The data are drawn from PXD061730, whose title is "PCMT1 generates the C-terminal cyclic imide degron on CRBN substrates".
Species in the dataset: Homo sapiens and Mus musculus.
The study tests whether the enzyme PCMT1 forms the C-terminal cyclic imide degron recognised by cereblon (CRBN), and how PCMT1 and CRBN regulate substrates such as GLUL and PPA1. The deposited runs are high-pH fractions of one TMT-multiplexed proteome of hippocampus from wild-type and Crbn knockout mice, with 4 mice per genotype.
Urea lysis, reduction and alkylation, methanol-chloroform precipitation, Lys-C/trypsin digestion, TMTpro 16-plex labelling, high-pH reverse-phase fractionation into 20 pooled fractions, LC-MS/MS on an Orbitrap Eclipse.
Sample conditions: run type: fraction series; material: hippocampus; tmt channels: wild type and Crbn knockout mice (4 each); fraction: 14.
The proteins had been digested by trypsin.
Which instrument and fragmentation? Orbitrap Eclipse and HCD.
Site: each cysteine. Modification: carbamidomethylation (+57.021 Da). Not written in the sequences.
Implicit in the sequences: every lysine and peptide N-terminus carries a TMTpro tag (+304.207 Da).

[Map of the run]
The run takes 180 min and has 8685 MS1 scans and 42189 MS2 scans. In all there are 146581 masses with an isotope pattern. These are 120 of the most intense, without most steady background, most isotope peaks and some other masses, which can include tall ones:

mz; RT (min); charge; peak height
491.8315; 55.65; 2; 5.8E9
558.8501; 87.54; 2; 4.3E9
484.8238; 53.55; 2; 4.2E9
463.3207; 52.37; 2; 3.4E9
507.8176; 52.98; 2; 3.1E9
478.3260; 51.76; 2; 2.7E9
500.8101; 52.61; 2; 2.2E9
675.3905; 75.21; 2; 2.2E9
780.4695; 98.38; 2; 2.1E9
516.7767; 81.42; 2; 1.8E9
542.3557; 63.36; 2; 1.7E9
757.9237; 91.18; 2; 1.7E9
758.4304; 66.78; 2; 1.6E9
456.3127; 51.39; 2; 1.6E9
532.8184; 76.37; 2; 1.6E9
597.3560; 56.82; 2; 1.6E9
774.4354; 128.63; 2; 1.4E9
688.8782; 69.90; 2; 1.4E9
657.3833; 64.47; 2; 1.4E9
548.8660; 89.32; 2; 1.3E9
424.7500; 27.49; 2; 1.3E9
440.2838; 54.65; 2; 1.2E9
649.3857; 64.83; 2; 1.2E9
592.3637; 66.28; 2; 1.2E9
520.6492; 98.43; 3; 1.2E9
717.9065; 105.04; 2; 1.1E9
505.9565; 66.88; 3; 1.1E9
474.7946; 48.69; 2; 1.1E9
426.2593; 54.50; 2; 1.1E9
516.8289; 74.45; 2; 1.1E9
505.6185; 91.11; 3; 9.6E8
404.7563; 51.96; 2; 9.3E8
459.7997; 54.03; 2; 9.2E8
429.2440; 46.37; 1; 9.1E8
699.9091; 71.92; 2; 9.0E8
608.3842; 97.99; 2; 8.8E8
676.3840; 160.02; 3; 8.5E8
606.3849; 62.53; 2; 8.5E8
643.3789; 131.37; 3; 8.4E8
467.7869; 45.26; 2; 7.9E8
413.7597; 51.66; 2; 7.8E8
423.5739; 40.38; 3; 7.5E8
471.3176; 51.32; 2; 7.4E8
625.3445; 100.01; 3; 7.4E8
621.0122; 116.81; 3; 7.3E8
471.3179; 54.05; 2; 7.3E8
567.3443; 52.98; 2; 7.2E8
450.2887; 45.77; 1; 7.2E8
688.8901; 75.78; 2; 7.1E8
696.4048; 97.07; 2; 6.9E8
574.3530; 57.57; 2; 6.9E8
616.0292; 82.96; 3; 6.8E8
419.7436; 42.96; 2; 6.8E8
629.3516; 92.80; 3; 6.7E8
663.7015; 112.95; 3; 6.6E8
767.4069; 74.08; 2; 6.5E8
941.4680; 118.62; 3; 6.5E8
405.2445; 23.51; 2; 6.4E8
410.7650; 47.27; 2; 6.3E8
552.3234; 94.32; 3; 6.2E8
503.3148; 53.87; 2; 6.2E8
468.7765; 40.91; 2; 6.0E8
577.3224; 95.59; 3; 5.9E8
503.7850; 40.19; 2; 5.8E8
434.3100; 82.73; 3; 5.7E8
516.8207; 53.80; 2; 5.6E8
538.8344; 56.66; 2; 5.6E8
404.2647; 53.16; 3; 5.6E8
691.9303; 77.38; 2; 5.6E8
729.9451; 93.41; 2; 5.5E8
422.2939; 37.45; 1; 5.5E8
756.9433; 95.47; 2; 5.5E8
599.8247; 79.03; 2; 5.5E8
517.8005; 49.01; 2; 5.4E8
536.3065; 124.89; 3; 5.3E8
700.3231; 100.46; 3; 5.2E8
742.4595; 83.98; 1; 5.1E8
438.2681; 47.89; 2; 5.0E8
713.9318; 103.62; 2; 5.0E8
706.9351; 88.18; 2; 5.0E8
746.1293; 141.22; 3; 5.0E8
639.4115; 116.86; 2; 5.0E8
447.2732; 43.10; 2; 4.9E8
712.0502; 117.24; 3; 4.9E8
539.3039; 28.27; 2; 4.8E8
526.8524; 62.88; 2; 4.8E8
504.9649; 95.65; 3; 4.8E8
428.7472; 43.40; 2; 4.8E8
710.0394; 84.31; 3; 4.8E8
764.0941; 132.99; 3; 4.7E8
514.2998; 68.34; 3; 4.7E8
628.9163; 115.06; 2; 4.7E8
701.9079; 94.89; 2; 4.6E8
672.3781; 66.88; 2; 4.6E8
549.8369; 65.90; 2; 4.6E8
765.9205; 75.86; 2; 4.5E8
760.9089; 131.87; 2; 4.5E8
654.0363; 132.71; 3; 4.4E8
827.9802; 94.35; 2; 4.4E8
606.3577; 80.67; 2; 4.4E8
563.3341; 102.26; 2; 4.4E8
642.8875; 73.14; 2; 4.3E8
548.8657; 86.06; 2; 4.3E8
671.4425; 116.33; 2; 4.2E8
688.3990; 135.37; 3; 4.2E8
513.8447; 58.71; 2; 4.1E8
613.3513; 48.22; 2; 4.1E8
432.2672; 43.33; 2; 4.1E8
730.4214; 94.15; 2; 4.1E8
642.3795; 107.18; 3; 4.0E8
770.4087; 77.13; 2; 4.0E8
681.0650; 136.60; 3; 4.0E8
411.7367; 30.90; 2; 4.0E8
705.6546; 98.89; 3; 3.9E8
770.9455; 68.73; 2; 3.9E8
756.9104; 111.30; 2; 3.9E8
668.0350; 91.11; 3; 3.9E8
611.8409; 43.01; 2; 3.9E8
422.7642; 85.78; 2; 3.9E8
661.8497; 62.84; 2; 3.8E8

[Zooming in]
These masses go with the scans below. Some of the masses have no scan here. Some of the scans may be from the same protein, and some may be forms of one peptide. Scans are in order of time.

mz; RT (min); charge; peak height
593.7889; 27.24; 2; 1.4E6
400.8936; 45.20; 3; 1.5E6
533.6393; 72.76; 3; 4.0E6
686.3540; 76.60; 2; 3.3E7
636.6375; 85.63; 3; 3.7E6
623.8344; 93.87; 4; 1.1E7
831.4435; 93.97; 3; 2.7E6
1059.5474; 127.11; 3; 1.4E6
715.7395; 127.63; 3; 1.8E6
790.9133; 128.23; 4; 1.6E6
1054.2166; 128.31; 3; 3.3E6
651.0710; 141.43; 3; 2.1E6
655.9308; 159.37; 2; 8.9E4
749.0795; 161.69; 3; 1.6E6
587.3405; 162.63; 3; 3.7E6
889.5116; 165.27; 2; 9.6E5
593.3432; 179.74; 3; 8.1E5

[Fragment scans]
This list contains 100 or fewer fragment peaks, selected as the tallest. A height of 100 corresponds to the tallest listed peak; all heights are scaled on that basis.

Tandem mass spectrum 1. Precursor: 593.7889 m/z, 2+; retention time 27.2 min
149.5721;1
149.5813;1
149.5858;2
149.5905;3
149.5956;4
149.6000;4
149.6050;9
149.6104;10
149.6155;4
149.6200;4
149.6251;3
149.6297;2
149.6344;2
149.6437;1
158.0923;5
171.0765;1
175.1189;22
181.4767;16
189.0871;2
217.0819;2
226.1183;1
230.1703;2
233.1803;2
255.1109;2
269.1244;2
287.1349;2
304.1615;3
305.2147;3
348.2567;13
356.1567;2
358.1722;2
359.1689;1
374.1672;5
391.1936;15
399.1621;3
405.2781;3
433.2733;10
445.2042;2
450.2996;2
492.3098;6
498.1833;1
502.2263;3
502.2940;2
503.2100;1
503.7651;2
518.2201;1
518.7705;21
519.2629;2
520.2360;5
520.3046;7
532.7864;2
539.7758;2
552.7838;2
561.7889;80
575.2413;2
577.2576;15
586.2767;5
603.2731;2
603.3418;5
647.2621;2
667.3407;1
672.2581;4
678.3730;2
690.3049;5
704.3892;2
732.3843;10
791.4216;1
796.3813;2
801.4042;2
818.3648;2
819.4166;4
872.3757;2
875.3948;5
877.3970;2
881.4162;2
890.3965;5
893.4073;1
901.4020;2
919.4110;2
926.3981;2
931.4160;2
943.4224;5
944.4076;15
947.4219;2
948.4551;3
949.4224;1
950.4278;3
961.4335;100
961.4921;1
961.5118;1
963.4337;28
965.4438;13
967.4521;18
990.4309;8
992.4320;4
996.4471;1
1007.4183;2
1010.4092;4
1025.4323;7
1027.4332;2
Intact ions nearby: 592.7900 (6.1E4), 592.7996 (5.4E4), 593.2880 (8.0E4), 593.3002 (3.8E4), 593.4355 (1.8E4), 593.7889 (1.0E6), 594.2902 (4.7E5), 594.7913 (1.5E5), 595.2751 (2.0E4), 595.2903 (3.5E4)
Assigned peaks: 175.1189 y1, 304.1615 y2, 391.1936 y3, 520.2360 y4, 433.2733 b1, 520.3046 b2, 667.3407 b3, 796.3813 b4, 158.0923 y1-NH3, 287.1349 y2-NH3, 374.1672 y3-NH3, 502.2263 y4-H2O, 503.2100 y4-NH3, 603.2731 y5-CH4SO, 690.3049 y6-CH4SO, 502.2940 b2-H2O, 603.3418 b3-CH4SO, 732.3843 b4-CH4SO, 819.4166 b5-CH4SO, 948.4551 b6-CH4SO, 405.2781 a1, 492.3098 a2, 561.7889 precursor-CH4SO(2+), 305.2147 intact tag
Sequences that fit:
#1 QSM[Oxidation]ESER - 90%

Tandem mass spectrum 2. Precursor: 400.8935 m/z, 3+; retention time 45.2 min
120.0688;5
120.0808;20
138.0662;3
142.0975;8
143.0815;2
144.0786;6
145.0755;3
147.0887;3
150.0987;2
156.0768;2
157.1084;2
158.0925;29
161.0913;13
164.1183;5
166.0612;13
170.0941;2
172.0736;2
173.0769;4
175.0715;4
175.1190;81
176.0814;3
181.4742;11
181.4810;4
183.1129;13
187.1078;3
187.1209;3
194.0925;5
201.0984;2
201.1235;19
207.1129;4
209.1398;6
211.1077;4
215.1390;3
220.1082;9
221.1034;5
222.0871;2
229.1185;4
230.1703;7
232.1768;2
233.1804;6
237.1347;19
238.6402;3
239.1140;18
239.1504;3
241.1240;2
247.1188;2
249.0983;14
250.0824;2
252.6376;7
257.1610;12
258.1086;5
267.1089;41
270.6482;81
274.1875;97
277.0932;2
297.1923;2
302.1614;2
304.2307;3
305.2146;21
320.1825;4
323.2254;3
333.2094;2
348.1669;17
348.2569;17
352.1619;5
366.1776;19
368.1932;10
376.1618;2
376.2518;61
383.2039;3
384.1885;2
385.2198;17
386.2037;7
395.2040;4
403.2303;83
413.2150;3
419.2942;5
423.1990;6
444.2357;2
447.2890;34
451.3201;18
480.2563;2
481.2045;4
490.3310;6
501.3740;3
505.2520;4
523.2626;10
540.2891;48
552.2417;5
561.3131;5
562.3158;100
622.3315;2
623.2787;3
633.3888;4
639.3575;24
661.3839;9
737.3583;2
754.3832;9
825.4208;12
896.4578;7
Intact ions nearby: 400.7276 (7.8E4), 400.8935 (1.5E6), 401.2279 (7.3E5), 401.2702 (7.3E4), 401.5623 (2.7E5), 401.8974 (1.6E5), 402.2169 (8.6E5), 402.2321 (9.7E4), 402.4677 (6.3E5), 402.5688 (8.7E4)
Assigned peaks: 175.1190 y1, 274.1875 y2, 403.2303 y3, 540.2891 y4, 270.6482 y4(2+), 639.3575 y5, 320.1825 y5(2+), 754.3832 y6, 825.4208 y7, 413.2150 y7(2+), 376.2518 b1, 447.2890 b2, 562.3158 b3, 661.3839 b4, 157.1084 y1-H2O, 158.0925 y1-NH3, 257.1610 y2-NH3, 385.2198 y3-H2O, 386.2037 y3-NH3, 523.2626 y4-NH3, 622.3315 y5-NH3, 737.3583 y6-NH3, 348.2569 a1, 419.2942 a2, 633.3888 a4, 201.1235 internal EV-CO, 209.1398 internal VH-CO, 211.1077 internal EV-H2O, 229.1185 internal EV, 237.1347 internal VH, 239.1140 internal HE-CO, 249.0983 internal HE-H2O, 267.1089 internal HE, 348.1669 internal VHE-H2O, 352.1619 internal DVH, 366.1776 internal VHE, 423.1990 internal ADVH, 481.2045 internal DVHE, 305.2146 intact tag
Sequences that fit:
#1 AADVHEVR - 99%

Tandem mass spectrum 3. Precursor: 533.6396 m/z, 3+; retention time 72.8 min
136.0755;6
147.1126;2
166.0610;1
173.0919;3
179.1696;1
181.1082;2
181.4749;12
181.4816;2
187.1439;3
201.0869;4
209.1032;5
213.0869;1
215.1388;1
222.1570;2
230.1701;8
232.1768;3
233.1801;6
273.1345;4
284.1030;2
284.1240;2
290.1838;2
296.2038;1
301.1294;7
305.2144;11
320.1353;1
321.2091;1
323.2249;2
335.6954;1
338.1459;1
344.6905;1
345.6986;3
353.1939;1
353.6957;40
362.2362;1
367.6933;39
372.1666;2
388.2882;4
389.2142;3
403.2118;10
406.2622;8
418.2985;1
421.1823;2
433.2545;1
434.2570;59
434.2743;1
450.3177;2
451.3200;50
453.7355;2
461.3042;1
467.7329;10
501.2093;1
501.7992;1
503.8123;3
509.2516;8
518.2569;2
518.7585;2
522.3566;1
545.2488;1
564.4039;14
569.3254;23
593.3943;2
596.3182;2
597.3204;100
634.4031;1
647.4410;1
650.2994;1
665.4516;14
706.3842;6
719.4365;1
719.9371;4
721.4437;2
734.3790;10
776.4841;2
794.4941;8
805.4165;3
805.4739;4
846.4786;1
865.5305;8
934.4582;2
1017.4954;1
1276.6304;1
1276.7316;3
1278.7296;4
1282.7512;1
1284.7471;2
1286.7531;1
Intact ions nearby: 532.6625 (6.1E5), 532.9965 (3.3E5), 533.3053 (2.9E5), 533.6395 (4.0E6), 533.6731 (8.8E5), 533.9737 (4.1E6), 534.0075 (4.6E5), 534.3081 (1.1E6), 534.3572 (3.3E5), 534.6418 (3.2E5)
Assigned peaks: 451.3200 y1, 564.4039 y2, 665.4516 y3, 794.4941 y4, 865.5305 y5, 501.7992 y6(2+), 434.2570 b1, 597.3204 b2, 734.3790 b3, 367.6933 b3(2+), 805.4165 b4, 403.2118 b4(2+), 934.4582 b5, 467.7329 b5(2+), 518.2569 b6(2+), 647.4410 y3-H2O, 776.4841 y4-H2O, 1017.4954 b6-H2O, 509.2516 b6-H2O(2+), 406.2622 a1, 569.3254 a2, 706.3842 a3, 173.0919 internal AE-CO, 181.1082 internal HA-CO, 187.1439 internal TI-CO, 201.0869 internal AE, 209.1032 internal HA, 215.1388 internal TI, 273.1345 internal YH-CO, 301.1294 internal YH, 320.1353 internal HAE-H2O, 338.1459 internal HAE, 372.1666 internal YHA, 501.2093 internal YHAE, 136.0755 Imm-Y, 305.2144 intact tag, 518.7585 b6(2+) M+1
Sequences that fit:
#1 EYHAETIK - 99%

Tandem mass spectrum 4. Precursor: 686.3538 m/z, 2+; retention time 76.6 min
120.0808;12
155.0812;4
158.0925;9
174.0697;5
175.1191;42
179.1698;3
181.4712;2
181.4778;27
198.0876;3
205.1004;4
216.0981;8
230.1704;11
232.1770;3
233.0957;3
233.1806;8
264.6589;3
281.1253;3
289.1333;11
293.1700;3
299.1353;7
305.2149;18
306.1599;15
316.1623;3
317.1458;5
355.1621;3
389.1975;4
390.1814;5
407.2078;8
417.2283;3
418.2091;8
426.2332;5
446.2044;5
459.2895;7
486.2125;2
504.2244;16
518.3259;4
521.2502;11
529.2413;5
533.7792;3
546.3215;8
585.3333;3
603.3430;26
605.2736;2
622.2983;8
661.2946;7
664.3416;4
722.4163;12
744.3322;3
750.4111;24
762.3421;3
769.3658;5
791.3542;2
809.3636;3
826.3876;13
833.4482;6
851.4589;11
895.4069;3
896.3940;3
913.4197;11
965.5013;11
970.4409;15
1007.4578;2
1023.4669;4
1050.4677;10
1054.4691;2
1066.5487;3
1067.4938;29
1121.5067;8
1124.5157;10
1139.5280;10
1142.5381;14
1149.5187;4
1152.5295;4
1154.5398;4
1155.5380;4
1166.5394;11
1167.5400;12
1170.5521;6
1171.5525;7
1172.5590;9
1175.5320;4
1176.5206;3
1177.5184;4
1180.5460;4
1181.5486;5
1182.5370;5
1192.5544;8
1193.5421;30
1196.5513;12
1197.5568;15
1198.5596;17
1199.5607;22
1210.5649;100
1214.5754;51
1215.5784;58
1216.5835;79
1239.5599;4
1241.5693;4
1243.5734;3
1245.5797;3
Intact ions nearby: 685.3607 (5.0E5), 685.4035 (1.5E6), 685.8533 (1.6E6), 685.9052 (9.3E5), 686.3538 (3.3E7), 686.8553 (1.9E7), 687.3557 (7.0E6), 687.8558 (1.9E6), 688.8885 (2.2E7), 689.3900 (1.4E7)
Assigned peaks: 175.1191 y1, 306.1599 y2, 407.2078 y3, 521.2502 y4, 622.2983 y5, 769.3658 y6, 826.3876 y7, 913.4197 y8, 970.4409 y9, 459.2895 b2, 546.3215 b3, 603.3430 b4, 750.4111 b5, 851.4589 b6, 965.5013 b7, 1066.5487 b8, 158.0925 y1-NH3, 289.1333 y2-NH3, 389.1975 y3-H2O, 390.1814 y3-NH3, 504.2244 y4-NH3, 605.2736 y5-NH3, 809.3636 y7-NH3, 895.4069 y8-H2O, 896.3940 y8-NH3, 585.3333 b4-H2O, 833.4482 b6-H2O, 518.3259 a3, 722.4163 a5, 299.1353 internal TNT-H2O, 317.1458 internal TNT, 120.0808 Imm-F, 305.2149 intact tag
Sequences that fit:
#1 PGSGFTNTMR - 99%

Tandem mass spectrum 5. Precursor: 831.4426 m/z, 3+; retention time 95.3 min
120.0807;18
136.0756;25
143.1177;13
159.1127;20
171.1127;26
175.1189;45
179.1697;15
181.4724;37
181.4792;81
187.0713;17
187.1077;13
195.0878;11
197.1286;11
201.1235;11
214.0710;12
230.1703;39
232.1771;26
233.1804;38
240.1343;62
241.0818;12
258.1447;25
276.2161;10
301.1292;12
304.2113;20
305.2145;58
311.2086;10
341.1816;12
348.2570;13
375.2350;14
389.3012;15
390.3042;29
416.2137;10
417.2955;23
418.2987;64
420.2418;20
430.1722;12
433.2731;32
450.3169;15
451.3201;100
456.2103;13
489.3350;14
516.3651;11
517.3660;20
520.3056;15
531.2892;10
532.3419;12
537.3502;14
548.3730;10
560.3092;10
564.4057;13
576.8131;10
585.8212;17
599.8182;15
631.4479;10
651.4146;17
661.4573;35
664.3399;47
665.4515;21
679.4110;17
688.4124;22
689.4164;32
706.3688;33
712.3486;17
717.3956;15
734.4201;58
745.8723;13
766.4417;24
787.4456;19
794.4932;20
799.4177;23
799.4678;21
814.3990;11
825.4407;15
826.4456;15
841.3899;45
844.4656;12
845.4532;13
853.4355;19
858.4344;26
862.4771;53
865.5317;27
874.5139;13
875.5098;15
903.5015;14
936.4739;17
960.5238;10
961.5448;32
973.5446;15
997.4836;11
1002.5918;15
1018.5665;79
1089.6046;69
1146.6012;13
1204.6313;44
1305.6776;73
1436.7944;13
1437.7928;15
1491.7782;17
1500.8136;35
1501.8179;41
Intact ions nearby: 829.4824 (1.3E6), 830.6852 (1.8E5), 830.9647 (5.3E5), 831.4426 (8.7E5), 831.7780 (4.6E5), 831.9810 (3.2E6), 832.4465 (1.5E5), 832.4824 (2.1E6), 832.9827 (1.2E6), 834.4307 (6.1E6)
Compared with scan 3, this peptide measures about 893.41 Da heavier. Recurring here: that scan's y1, y2, y3, y4 and y5. Moved by the same mass, divided by the ion's charge: scan 3's b3(2+) to 814.3990 (b11(2+) here).
Assigned peaks: 451.3201 y1, 564.4057 y2, 665.4515 y3, 794.4932 y4, 865.5317 y5, 433.2731 y5(2+), 1002.5918 y6, 418.2987 b1, 532.3419 b2, 679.4110 b3, 766.4417 b4, 903.5015 b5, 960.5238 b6, 531.2892 b7(2+), 599.8182 b8(2+), 664.3399 b9(2+), 745.8723 b10(2+), 814.3990 b11(2+), 390.3042 a1, 651.4146 a3, 875.5098 a5, 825.4407 precursor-H2O(3+), 430.1722 internal HEY, 120.0807 Imm-F, 136.0756 Imm-Y, 305.2145 intact tag
Sequences that fit:
#1 LNFSHGTHEYHAETIK - 99%

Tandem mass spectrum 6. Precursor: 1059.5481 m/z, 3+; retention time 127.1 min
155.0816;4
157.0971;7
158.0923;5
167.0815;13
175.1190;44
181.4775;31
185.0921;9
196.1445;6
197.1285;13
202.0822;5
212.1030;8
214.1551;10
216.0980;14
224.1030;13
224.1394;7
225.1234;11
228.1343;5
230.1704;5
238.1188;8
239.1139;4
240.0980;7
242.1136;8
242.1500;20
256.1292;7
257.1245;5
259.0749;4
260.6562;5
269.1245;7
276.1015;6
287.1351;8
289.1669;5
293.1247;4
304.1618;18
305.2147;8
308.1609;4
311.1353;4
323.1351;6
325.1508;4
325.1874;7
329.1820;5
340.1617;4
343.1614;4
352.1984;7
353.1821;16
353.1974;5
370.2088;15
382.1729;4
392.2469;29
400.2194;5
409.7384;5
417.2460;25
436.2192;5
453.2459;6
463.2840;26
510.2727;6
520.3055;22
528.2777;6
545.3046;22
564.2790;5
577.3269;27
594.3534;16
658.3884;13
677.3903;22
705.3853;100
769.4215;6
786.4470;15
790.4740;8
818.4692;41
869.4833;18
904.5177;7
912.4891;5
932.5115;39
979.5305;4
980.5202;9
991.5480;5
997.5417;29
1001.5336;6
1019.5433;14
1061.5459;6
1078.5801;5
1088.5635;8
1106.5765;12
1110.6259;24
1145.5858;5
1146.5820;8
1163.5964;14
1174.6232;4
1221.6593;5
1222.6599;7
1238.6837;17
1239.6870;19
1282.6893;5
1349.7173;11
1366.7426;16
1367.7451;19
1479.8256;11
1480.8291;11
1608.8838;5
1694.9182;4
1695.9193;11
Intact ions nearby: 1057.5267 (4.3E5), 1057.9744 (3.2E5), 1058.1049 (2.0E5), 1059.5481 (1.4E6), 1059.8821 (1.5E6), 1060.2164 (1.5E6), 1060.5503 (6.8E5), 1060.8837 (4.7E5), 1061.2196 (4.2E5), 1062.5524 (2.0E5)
Assigned peaks: 175.1190 y1, 304.1618 y2, 417.2460 y3, 545.3046 y4, 658.3884 y5, 786.4470 y6, 1061.5459 y8, 1174.6232 y9, 392.2469 b1, 463.2840 b2, 520.3055 b3, 577.3269 b4, 705.3853 b5, 818.4692 b6, 932.5115 b7, 1019.5433 b8, 1106.5765 b9, 1163.5964 b10, 158.0923 y1-NH3, 287.1351 y2-NH3, 400.2194 y3-NH3, 528.2777 y4-NH3, 769.4215 y6-NH3, 869.4833 y7-CH4SO, 997.5417 y8-CH4SO, 1110.6259 y9-CH4SO, 1238.6837 y10-CH4SO, 1366.7426 y11-CH4SO, 1479.8256 y12-CH4SO, 1694.9182 y14-CH4SO, 1001.5336 b8-H2O, 1088.5635 b9-H2O, 1145.5858 b10-H2O, 1146.5820 b10-NH3, 677.3903 a5, 790.4740 a6, 904.5177 a7, 991.5480 a8, 1078.5801 a9, 155.0816 internal GP, 157.0971 internal PS-CO, 167.0815 internal PS-H2O, 185.0921 internal PS, 202.0822 internal NS, 214.1551 internal QL-CO, 216.0980 internal SQ, 224.1030 internal SGP-H2O, 228.1343 internal LN, 238.1188 internal PSA-H2O, 242.1136 internal SGP, 242.1500 internal QL, 256.1292 internal PSA, 257.1245 internal QQ, 276.1015 internal QM[Oxidation], 329.1820 internal SQL, 343.1614 internal PSAS, 370.2088 internal QLQ, 305.2147 intact tag, 1239.6870 y10-CH4SO M+1, 1367.7451 y11-CH4SO M+1, 1480.8291 y12-CH4SO M+1
Sequences that fit:
#1 SAGGQLNSSGPSASQLQQLQM[Oxidation]QLQLER - 99%

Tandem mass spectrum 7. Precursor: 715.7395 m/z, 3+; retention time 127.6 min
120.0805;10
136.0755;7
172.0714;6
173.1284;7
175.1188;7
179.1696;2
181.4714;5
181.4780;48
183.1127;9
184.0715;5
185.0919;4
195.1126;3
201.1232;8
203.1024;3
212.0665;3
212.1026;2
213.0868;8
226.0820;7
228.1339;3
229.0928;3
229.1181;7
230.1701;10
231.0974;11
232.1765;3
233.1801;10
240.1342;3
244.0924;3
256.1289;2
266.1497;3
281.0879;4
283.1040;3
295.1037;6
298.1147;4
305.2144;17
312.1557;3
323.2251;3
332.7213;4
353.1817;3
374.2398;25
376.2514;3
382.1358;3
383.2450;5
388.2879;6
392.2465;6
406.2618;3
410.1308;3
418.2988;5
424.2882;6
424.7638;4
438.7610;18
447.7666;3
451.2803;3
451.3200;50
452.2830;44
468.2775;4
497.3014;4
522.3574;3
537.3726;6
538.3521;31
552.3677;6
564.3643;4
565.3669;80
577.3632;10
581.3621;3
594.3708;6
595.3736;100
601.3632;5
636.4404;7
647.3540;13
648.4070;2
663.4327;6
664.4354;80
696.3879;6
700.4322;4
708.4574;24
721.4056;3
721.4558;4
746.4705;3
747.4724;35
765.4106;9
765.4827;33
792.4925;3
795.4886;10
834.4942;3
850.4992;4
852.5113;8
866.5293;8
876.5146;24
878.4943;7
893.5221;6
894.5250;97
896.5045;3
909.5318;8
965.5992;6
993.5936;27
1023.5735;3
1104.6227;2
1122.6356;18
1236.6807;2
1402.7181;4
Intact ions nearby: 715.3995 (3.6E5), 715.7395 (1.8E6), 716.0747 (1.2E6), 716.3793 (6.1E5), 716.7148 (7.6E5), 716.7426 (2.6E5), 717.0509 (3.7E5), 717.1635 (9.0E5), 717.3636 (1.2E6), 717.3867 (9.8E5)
Assigned peaks: 451.3200 y1, 538.3521 y2, 595.3736 y3, 708.4574 y4, 795.4886 y5, 852.5113 y6, 909.5318 y7, 1023.5735 y8, 452.2830 b1, 565.3669 b2, 664.4354 b3, 765.4827 b4, 894.5250 b5, 993.5936 b6, 1122.6356 b7, 1236.6807 b8, 577.3632 y3-H2O, 834.4942 y6-H2O, 747.4724 b4-H2O, 876.5146 b5-H2O, 1104.6227 b7-H2O, 424.2882 a1, 537.3726 a2, 636.4404 a3, 866.5293 a5, 965.5992 a6, 172.0714 internal NG, 173.1284 internal VT-CO, 183.1127 internal VT-H2O, 201.1232 internal VT, 203.1024 internal TE-CO, 213.0868 internal TE-H2O, 226.0820 internal EN-H2O, 229.0928 internal NGG, 229.1181 internal EV, 231.0974 internal TE, 244.0924 internal EN, 120.0805 Imm-F, 305.2144 intact tag
Sequences that fit:
#1 FLVTEVENGGSLGSK - 99%

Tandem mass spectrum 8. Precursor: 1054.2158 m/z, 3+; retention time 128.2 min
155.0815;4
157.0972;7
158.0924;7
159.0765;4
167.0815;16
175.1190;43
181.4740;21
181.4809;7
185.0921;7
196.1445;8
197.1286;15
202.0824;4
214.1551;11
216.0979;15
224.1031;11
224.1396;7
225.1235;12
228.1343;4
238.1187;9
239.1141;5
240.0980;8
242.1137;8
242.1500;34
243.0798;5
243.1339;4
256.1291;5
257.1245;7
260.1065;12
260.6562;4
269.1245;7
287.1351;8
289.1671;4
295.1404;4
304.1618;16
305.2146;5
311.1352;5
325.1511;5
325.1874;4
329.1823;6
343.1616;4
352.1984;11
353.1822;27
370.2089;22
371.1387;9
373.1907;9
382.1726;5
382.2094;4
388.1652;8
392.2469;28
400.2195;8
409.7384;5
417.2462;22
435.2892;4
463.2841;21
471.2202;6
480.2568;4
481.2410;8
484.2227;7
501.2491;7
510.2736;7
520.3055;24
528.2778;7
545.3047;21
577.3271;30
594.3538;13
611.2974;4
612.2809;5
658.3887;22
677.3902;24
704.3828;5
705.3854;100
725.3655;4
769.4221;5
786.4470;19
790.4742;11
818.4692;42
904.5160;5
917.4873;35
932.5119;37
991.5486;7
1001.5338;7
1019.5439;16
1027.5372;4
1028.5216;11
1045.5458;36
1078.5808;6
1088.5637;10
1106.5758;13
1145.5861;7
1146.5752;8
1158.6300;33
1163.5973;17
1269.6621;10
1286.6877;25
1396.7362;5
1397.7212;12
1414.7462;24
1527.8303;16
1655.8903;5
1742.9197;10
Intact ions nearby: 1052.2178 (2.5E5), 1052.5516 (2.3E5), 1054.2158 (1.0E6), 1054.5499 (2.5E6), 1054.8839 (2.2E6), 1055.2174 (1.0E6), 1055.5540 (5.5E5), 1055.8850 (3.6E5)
Compared with scan 6, this peptide measures about 16.00 Da lighter. The peaks in common include scan 6's b9, b10, y1, y2, y3, y4, y5 and y6. Moved by the same mass: scan 6's y8 to 1045.5458, y9 to 1158.6300.
Assigned peaks: 175.1190 y1, 304.1618 y2, 417.2462 y3, 545.3047 y4, 658.3887 y5, 786.4470 y6, 917.4873 y7, 1045.5458 y8, 1158.6300 y9, 1286.6877 y10, 1414.7462 y11, 1527.8303 y12, 1655.8903 y13, 1742.9197 y14, 392.2469 b1, 463.2841 b2, 520.3055 b3, 577.3271 b4, 705.3854 b5, 818.4692 b6, 932.5119 b7, 1019.5439 b8, 1106.5758 b9, 1163.5973 b10, 158.0924 y1-NH3, 287.1351 y2-NH3, 400.2195 y3-NH3, 528.2778 y4-NH3, 769.4221 y6-NH3, 1027.5372 y8-H2O, 1028.5216 y8-NH3, 1269.6621 y10-NH3, 1396.7362 y11-H2O, 1397.7212 y11-NH3, 1001.5338 b8-H2O, 1088.5637 b9-H2O, 1145.5861 b10-H2O, 1146.5752 b10-NH3, 435.2892 a2, 677.3902 a5, 790.4742 a6, 904.5160 a7, 991.5486 a8, 1078.5808 a9, 155.0815 internal GP, 157.0972 internal PS-CO, 159.0765 internal SA, 167.0815 internal PS-H2O, 185.0921 internal PS, 202.0824 internal NS, 214.1551 internal QL-CO, 216.0979 internal SQ, 224.1031 internal SGP-H2O, 225.1235 internal LE-H2O, 228.1343 internal LN, 238.1187 internal PSA-H2O, 242.1137 internal SGP, 242.1500 internal QL, 243.1339 internal LE, 256.1291 internal PSA, 257.1245 internal QQ, 260.1065 internal QM, 329.1823 internal SQL, 343.1616 internal PSAS, 370.2089 internal QLQ, 373.1907 internal LQM, 388.1652 internal QMQ, 471.2202 internal PSASQ, 501.2491 internal QLQM, 305.2146 intact tag
Sequences that fit:
#1 SAGGQLNSSGPSASQLQQLQMQLQLER - 99%

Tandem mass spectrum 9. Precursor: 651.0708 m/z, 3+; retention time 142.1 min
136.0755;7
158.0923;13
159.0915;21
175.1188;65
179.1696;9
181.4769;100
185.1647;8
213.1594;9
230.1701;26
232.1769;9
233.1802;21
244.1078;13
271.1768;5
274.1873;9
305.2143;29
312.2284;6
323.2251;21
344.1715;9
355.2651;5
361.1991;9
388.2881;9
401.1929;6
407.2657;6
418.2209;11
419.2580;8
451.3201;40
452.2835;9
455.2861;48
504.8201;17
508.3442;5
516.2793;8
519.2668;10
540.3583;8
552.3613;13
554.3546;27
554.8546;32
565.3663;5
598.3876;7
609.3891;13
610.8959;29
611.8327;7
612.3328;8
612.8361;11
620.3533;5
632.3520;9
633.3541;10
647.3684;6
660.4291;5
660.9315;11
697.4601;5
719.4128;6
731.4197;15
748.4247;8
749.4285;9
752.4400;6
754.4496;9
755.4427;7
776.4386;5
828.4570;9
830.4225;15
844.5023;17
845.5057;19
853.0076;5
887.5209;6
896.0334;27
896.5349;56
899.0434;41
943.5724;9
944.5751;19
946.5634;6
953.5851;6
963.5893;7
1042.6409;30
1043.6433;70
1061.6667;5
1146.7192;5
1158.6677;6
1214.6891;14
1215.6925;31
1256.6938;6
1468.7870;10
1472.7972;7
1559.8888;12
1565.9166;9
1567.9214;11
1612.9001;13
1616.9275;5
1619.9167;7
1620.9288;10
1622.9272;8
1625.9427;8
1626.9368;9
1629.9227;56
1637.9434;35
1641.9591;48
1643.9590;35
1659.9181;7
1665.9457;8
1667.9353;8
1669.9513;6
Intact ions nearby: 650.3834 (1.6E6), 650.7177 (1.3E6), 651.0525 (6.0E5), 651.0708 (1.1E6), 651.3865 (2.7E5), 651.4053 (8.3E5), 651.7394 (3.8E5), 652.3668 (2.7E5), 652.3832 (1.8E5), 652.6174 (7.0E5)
Assigned peaks: 175.1188 y1, 361.1991 y2, 418.2209 y3, 519.2668 y4, 632.3520 y5, 731.4197 y6, 844.5023 y7, 943.5724 y8, 1042.6409 y9, 1214.6891 y11, 455.2861 b3(2+), 504.8201 b4(2+), 554.3546 b5(2+), 610.8959 b6(2+), 660.4291 b7(2+), 158.0923 y1-NH3, 344.1715 y2-NH3, 401.1929 y3-NH3, 312.2284 internal VVI, 159.0915 Imm-W, 305.2143 intact tag, 554.8546 b5(2+) M+1
Sequences that fit:
#1 KGDVVIVLTGWR - 99%

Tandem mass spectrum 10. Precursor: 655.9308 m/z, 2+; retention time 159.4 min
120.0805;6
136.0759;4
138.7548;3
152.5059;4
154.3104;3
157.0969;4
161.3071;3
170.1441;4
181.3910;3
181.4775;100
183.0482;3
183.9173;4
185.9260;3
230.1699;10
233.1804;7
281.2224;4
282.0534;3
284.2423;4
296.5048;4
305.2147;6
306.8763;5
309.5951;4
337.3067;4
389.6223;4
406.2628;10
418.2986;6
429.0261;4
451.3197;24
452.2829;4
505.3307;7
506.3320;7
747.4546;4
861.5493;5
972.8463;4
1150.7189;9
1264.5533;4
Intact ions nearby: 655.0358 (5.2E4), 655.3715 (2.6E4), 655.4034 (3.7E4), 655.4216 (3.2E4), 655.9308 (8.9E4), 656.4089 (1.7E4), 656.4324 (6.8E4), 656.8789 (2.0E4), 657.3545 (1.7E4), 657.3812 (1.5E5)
Assigned peaks: nothing assigned
Sequences that fit: unknown

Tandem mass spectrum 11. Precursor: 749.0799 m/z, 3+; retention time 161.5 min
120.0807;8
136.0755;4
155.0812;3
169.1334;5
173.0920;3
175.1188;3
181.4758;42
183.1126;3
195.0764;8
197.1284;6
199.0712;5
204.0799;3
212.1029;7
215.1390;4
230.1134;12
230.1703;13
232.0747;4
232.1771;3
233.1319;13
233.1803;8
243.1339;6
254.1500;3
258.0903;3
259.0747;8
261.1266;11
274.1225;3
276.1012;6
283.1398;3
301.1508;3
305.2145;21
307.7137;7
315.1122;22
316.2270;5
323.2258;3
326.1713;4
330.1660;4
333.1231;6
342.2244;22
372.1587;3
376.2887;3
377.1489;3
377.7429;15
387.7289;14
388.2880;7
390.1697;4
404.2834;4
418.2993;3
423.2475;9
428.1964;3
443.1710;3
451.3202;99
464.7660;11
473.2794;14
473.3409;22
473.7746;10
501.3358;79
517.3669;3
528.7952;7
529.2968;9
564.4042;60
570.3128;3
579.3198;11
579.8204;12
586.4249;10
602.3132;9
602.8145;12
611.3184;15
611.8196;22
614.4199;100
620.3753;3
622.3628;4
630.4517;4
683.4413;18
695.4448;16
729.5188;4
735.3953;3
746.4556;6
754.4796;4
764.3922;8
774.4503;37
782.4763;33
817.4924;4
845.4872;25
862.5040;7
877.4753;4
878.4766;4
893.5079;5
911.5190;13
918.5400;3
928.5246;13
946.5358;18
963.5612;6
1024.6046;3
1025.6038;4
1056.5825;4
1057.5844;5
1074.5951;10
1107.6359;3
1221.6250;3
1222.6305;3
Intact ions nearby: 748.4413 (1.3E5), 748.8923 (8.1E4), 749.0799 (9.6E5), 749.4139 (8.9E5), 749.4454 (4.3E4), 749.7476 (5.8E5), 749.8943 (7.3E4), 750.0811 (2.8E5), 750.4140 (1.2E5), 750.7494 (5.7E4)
Assigned peaks: 451.3202 y1, 564.4042 y2, 695.4448 y3, 782.4763 y4, 911.5190 y5, 1024.6046 y6, 501.3358 b2, 614.4199 b3, 774.4503 b4, 845.4872 b5, 946.5358 b6, 1074.5951 b7, 1221.6250 b8, 893.5079 y5-H2O, 1107.6359 y7-CH4SO, 928.5246 b6-H2O, 1056.5825 b7-H2O, 473.3409 a2, 586.4249 a3, 746.4556 a4, 817.4924 a5, 918.5400 a6, 155.0812 internal AT-H2O, 173.0920 internal AT, 204.0799 internal CA-CO, 212.1029 internal TQ-H2O, 215.1390 internal LE-CO, 230.1134 internal TQ, 232.0747 internal CA, 233.1319 internal M[Oxidation]L-CO, 243.1339 internal LE, 261.1266 internal M[Oxidation]L, 274.1225 internal IC, 276.1012 internal QM[Oxidation], 283.1398 internal ATQ-H2O, 301.1508 internal ATQ, 315.1122 internal CAT-H2O, 330.1660 internal LES, 333.1231 internal CAT, 372.1587 internal M[Oxidation]LE-H2O, 377.1489 internal TQM[Oxidation], 390.1697 internal M[Oxidation]LE, 305.2145 intact tag, 1057.5844 b7-H2O M+1, 1222.6305 b8 M+1
Sequences that fit:
#1 PVICATQM[Oxidation]LESMIK - 99%

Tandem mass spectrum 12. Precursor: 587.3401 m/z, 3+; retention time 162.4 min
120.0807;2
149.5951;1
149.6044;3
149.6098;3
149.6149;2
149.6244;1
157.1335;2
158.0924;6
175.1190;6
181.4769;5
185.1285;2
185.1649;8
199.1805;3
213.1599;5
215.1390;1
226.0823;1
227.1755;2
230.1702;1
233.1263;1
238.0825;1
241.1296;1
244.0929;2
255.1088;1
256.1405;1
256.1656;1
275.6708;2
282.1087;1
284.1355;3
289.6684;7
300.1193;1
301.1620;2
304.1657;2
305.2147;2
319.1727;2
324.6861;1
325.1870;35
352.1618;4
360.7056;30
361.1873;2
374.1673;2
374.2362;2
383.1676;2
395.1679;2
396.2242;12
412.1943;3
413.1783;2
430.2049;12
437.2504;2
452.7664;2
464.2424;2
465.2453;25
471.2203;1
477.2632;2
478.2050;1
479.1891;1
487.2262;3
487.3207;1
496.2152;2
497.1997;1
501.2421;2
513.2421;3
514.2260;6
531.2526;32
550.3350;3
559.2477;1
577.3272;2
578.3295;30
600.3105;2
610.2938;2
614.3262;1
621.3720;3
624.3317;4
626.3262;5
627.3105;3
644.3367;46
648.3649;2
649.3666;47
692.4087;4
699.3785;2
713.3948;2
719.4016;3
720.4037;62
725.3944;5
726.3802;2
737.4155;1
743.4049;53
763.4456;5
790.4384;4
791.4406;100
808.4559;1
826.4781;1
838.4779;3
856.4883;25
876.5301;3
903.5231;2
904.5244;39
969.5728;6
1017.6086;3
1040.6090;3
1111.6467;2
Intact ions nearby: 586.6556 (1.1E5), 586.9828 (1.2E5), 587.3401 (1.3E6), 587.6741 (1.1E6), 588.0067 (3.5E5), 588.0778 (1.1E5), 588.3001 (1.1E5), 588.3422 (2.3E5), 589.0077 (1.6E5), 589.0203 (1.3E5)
Assigned peaks: 175.1190 y1, 301.1620 y3, 430.2049 y4, 531.2526 y5, 644.3367 y6, 743.4049 y7, 856.4883 y8, 969.5728 y9, 1040.6090 y10, 1111.6467 y11, 465.2453 b1, 578.3295 b2, 649.3666 b3, 720.4037 b4, 791.4406 b5, 904.5244 b6, 1017.6086 b7, 158.0924 y1-NH3, 284.1355 y3-NH3, 412.1943 y4-H2O, 413.1783 y4-NH3, 513.2421 y5-H2O, 514.2260 y5-NH3, 626.3262 y6-H2O, 627.3105 y6-NH3, 725.3944 y7-H2O, 726.3802 y7-NH3, 838.4779 y8-H2O, 437.2504 a1, 550.3350 a2, 621.3720 a3, 692.4087 a4, 763.4456 a5, 876.5301 a6, 157.1335 internal LA-CO, 185.1285 internal LA, 185.1649 internal IV-CO, 199.1805 internal LI-CO, 213.1599 internal IV, 215.1390 internal LT, 227.1755 internal LI, 256.1656 internal LAA, 282.1087 internal TES[Dehydrated]-H2O, 300.1193 internal TES[Dehydrated], 305.2147 intact tag
Sequences that fit:
#1 CLAAALIVLTES[Dehydrated]GR - 75%
#2 CLAAALIVLTE[Dehydrated]SGR - 10%

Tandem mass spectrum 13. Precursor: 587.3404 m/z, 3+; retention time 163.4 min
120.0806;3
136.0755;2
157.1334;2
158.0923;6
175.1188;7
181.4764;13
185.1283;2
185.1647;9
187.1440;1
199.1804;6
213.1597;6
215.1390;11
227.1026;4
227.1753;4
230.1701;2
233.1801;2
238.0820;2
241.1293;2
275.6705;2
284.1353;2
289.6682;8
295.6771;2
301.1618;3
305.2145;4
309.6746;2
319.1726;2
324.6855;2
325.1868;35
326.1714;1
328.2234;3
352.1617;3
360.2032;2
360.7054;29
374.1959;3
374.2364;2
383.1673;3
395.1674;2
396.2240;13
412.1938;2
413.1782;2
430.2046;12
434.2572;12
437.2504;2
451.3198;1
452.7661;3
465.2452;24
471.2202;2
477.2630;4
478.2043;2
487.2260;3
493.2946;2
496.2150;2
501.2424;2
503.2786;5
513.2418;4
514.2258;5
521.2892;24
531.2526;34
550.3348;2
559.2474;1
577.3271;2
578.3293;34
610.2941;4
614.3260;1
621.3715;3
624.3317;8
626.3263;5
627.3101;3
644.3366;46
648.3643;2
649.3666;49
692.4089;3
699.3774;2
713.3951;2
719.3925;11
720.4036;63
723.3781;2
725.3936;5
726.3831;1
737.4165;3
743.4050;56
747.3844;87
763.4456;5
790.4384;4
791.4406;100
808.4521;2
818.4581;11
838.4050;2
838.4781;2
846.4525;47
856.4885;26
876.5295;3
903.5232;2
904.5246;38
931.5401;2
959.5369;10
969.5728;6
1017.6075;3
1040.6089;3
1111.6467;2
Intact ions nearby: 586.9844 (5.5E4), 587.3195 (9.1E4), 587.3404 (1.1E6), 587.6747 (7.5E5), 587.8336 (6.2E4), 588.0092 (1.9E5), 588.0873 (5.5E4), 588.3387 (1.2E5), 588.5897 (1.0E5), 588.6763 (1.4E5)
Assigned peaks: 175.1188 y1, 301.1618 y3, 430.2046 y4, 531.2526 y5, 644.3366 y6, 743.4050 y7, 856.4885 y8, 969.5728 y9, 1040.6089 y10, 1111.6467 y11, 465.2452 b1, 578.3293 b2, 649.3666 b3, 720.4036 b4, 791.4406 b5, 904.5246 b6, 1017.6075 b7, 158.0923 y1-NH3, 284.1353 y3-NH3, 412.1938 y4-H2O, 413.1782 y4-NH3, 513.2418 y5-H2O, 514.2258 y5-NH3, 626.3263 y6-H2O, 627.3101 y6-NH3, 725.3936 y7-H2O, 726.3831 y7-NH3, 838.4781 y8-H2O, 437.2504 a1, 550.3348 a2, 621.3715 a3, 692.4089 a4, 763.4456 a5, 876.5295 a6, 157.1334 internal LA-CO, 185.1283 internal LA, 185.1647 internal IV-CO, 187.1440 internal LT-CO, 199.1804 internal LI-CO, 213.1597 internal IV, 215.1390 internal LT, 227.1753 internal LI, 305.2145 intact tag
Sequences that fit:
#1 CLAAALIVLTES[Dehydrated]GR - 75%
#2 CLAAALIVLTE[Dehydrated]SGR - 10%

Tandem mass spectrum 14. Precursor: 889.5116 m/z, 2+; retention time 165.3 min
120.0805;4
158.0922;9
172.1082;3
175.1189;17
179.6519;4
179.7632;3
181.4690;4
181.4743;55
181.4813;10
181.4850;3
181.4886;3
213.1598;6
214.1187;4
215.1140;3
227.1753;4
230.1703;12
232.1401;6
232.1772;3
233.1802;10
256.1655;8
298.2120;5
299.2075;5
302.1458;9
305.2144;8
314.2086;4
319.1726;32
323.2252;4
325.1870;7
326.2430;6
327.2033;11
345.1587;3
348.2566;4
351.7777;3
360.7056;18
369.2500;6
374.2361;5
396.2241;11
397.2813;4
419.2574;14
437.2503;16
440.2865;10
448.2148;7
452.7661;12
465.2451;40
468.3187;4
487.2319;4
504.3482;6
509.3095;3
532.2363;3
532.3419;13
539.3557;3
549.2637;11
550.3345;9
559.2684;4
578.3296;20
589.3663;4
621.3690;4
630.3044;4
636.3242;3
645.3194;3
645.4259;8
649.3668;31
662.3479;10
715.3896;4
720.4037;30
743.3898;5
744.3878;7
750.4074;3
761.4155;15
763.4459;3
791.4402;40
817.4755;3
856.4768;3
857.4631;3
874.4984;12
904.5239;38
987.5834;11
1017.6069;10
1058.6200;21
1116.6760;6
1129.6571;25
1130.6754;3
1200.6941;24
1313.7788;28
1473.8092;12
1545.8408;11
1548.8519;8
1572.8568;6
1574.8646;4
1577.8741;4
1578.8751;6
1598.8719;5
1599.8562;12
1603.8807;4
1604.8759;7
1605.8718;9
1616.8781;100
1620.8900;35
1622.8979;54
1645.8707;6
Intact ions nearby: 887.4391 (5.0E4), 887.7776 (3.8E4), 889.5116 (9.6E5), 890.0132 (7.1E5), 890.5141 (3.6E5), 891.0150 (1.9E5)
Assigned peaks: 175.1189 y1, 232.1401 y2, 319.1726 y3, 448.2148 y4, 549.2637 y5, 662.3479 y6, 761.4155 y7, 874.4984 y8, 987.5834 y9, 1058.6200 y10, 1129.6571 y11, 1200.6941 y12, 1313.7788 y13, 465.2451 b1, 578.3296 b2, 649.3668 b3, 720.4037 b4, 791.4402 b5, 904.5239 b6, 1017.6069 b7, 1116.6760 b8, 158.0922 y1-NH3, 215.1140 y2-NH3, 302.1458 y3-NH3, 532.2363 y5-NH3, 645.3194 y6-NH3, 744.3878 y7-NH3, 437.2503 a1, 550.3345 a2, 621.3690 a3, 763.4459 a5, 213.1598 internal IV, 214.1187 internal AAA, 227.1753 internal LI, 256.1655 internal LAA, 298.2120 internal ALI, 314.2086 internal VLT, 326.2430 internal LIV, 327.2033 internal LAAA, 369.2500 internal AALI, 397.2813 internal ALIV, 305.2144 intact tag
Sequences that fit:
#1 CLAAALIVLTESGR - 99%

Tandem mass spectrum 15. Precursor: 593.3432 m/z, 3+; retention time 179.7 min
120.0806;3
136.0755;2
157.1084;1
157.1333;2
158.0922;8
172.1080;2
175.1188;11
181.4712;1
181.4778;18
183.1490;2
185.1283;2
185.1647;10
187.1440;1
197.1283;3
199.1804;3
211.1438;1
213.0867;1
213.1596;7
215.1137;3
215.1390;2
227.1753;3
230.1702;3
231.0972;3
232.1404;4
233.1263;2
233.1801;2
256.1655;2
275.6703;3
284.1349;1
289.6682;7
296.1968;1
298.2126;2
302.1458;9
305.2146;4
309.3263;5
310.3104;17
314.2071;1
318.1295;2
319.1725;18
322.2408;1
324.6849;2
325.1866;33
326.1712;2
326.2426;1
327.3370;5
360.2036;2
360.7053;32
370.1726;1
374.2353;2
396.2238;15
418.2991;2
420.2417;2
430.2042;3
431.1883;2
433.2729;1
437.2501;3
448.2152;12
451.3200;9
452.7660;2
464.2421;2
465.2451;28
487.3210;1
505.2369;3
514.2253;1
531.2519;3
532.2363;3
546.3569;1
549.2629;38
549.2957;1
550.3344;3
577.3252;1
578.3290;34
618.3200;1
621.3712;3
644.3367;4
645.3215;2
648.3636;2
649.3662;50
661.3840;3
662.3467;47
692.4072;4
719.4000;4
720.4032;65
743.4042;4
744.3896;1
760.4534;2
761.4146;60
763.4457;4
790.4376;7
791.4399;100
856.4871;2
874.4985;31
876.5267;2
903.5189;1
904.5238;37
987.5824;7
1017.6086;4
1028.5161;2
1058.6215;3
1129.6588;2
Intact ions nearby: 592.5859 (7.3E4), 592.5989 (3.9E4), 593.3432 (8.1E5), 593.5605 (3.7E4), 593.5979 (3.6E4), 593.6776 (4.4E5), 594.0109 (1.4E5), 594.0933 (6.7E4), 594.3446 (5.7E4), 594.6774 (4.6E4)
The same neutral mass as scan 14, in a different charge state, but 14 min later. The peaks in common include scan 14's y4, y5, y6, y7, y8, y9, y10 and y11.
Assigned peaks: 175.1188 y1, 232.1404 y2, 319.1725 y3, 448.2152 y4, 549.2629 y5, 662.3467 y6, 761.4146 y7, 874.4985 y8, 987.5824 y9, 1058.6215 y10, 1129.6588 y11, 465.2451 b1, 578.3290 b2, 649.3662 b3, 720.4032 b4, 791.4399 b5, 904.5238 b6, 1017.6086 b7, 157.1084 y1-H2O, 158.0922 y1-NH3, 215.1137 y2-NH3, 302.1458 y3-NH3, 430.2042 y4-H2O, 431.1883 y4-NH3, 531.2519 y5-H2O, 532.2363 y5-NH3, 644.3367 y6-H2O, 645.3215 y6-NH3, 743.4042 y7-H2O, 744.3896 y7-NH3, 856.4871 y8-H2O, 437.2501 a1, 550.3344 a2, 621.3712 a3, 692.4072 a4, 763.4457 a5, 876.5267 a6, 157.1333 internal LA-CO, 185.1283 internal LA, 185.1647 internal IV-CO, 187.1440 internal LT-CO, 197.1283 internal LT-H2O, 199.1804 internal LI-CO, 213.0867 internal TE-H2O, 213.1596 internal IV, 215.1390 internal LT, 227.1753 internal LI, 231.0972 internal TE, 256.1655 internal LAA, 296.1968 internal VLT-H2O, 298.2126 internal ALI, 314.2071 internal VLT, 318.1295 internal TES, 326.2426 internal LIV, 305.2146 intact tag
Sequences that fit:
#1 CLAAALIVLTESGR - 99%

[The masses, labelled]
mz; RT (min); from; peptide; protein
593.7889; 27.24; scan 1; QSM[Oxidation]ESER; Kcmf1
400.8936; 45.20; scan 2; AADVHEVR; Pkm
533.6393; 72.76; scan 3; EYHAETIK; Pkm
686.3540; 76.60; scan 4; PGSGFTNTMR; Pkm
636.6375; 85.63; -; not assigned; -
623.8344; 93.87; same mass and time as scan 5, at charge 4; LNFSHGTHEYHAETIK; Pkm
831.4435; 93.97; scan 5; LNFSHGTHEYHAETIK; Pkm
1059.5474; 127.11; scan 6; SAGGQLNSSGPSASQLQQLQM[Oxidation]QLQLER; Kcmf1
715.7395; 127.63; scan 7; FLVTEVENGGSLGSK; Pkm
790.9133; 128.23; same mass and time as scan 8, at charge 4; SAGGQLNSSGPSASQLQQLQMQLQLER; Kcmf1
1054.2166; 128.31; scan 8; SAGGQLNSSGPSASQLQQLQMQLQLER; Kcmf1
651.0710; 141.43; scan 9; KGDVVIVLTGWR; Pkm
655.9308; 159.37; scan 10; not assigned; -
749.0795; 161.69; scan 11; PVICATQM[Oxidation]LESMIK; Pkm
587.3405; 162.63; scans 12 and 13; CLAAALIVLTES[Dehydrated]GR (site uncertain); a variant or close relative of Pkm
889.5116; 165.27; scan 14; CLAAALIVLTESGR; a variant or close relative of Pkm
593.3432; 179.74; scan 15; CLAAALIVLTESGR; a variant or close relative of Pkm

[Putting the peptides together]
- Scans 1, 6 and 8: 2 peptides of E3 ubiquitin-protein ligase KCMF1 (Kcmf1, Q80UY2). These scans cover residues 212-238 and 307-313 of its 381 residues.
- Scans 2, 3, 4, 5, 7, 9, 11, 12, 13, 14 and 15: 8 peptides of Pyruvate kinase PKM (Pkm, P52480) or of its close relatives.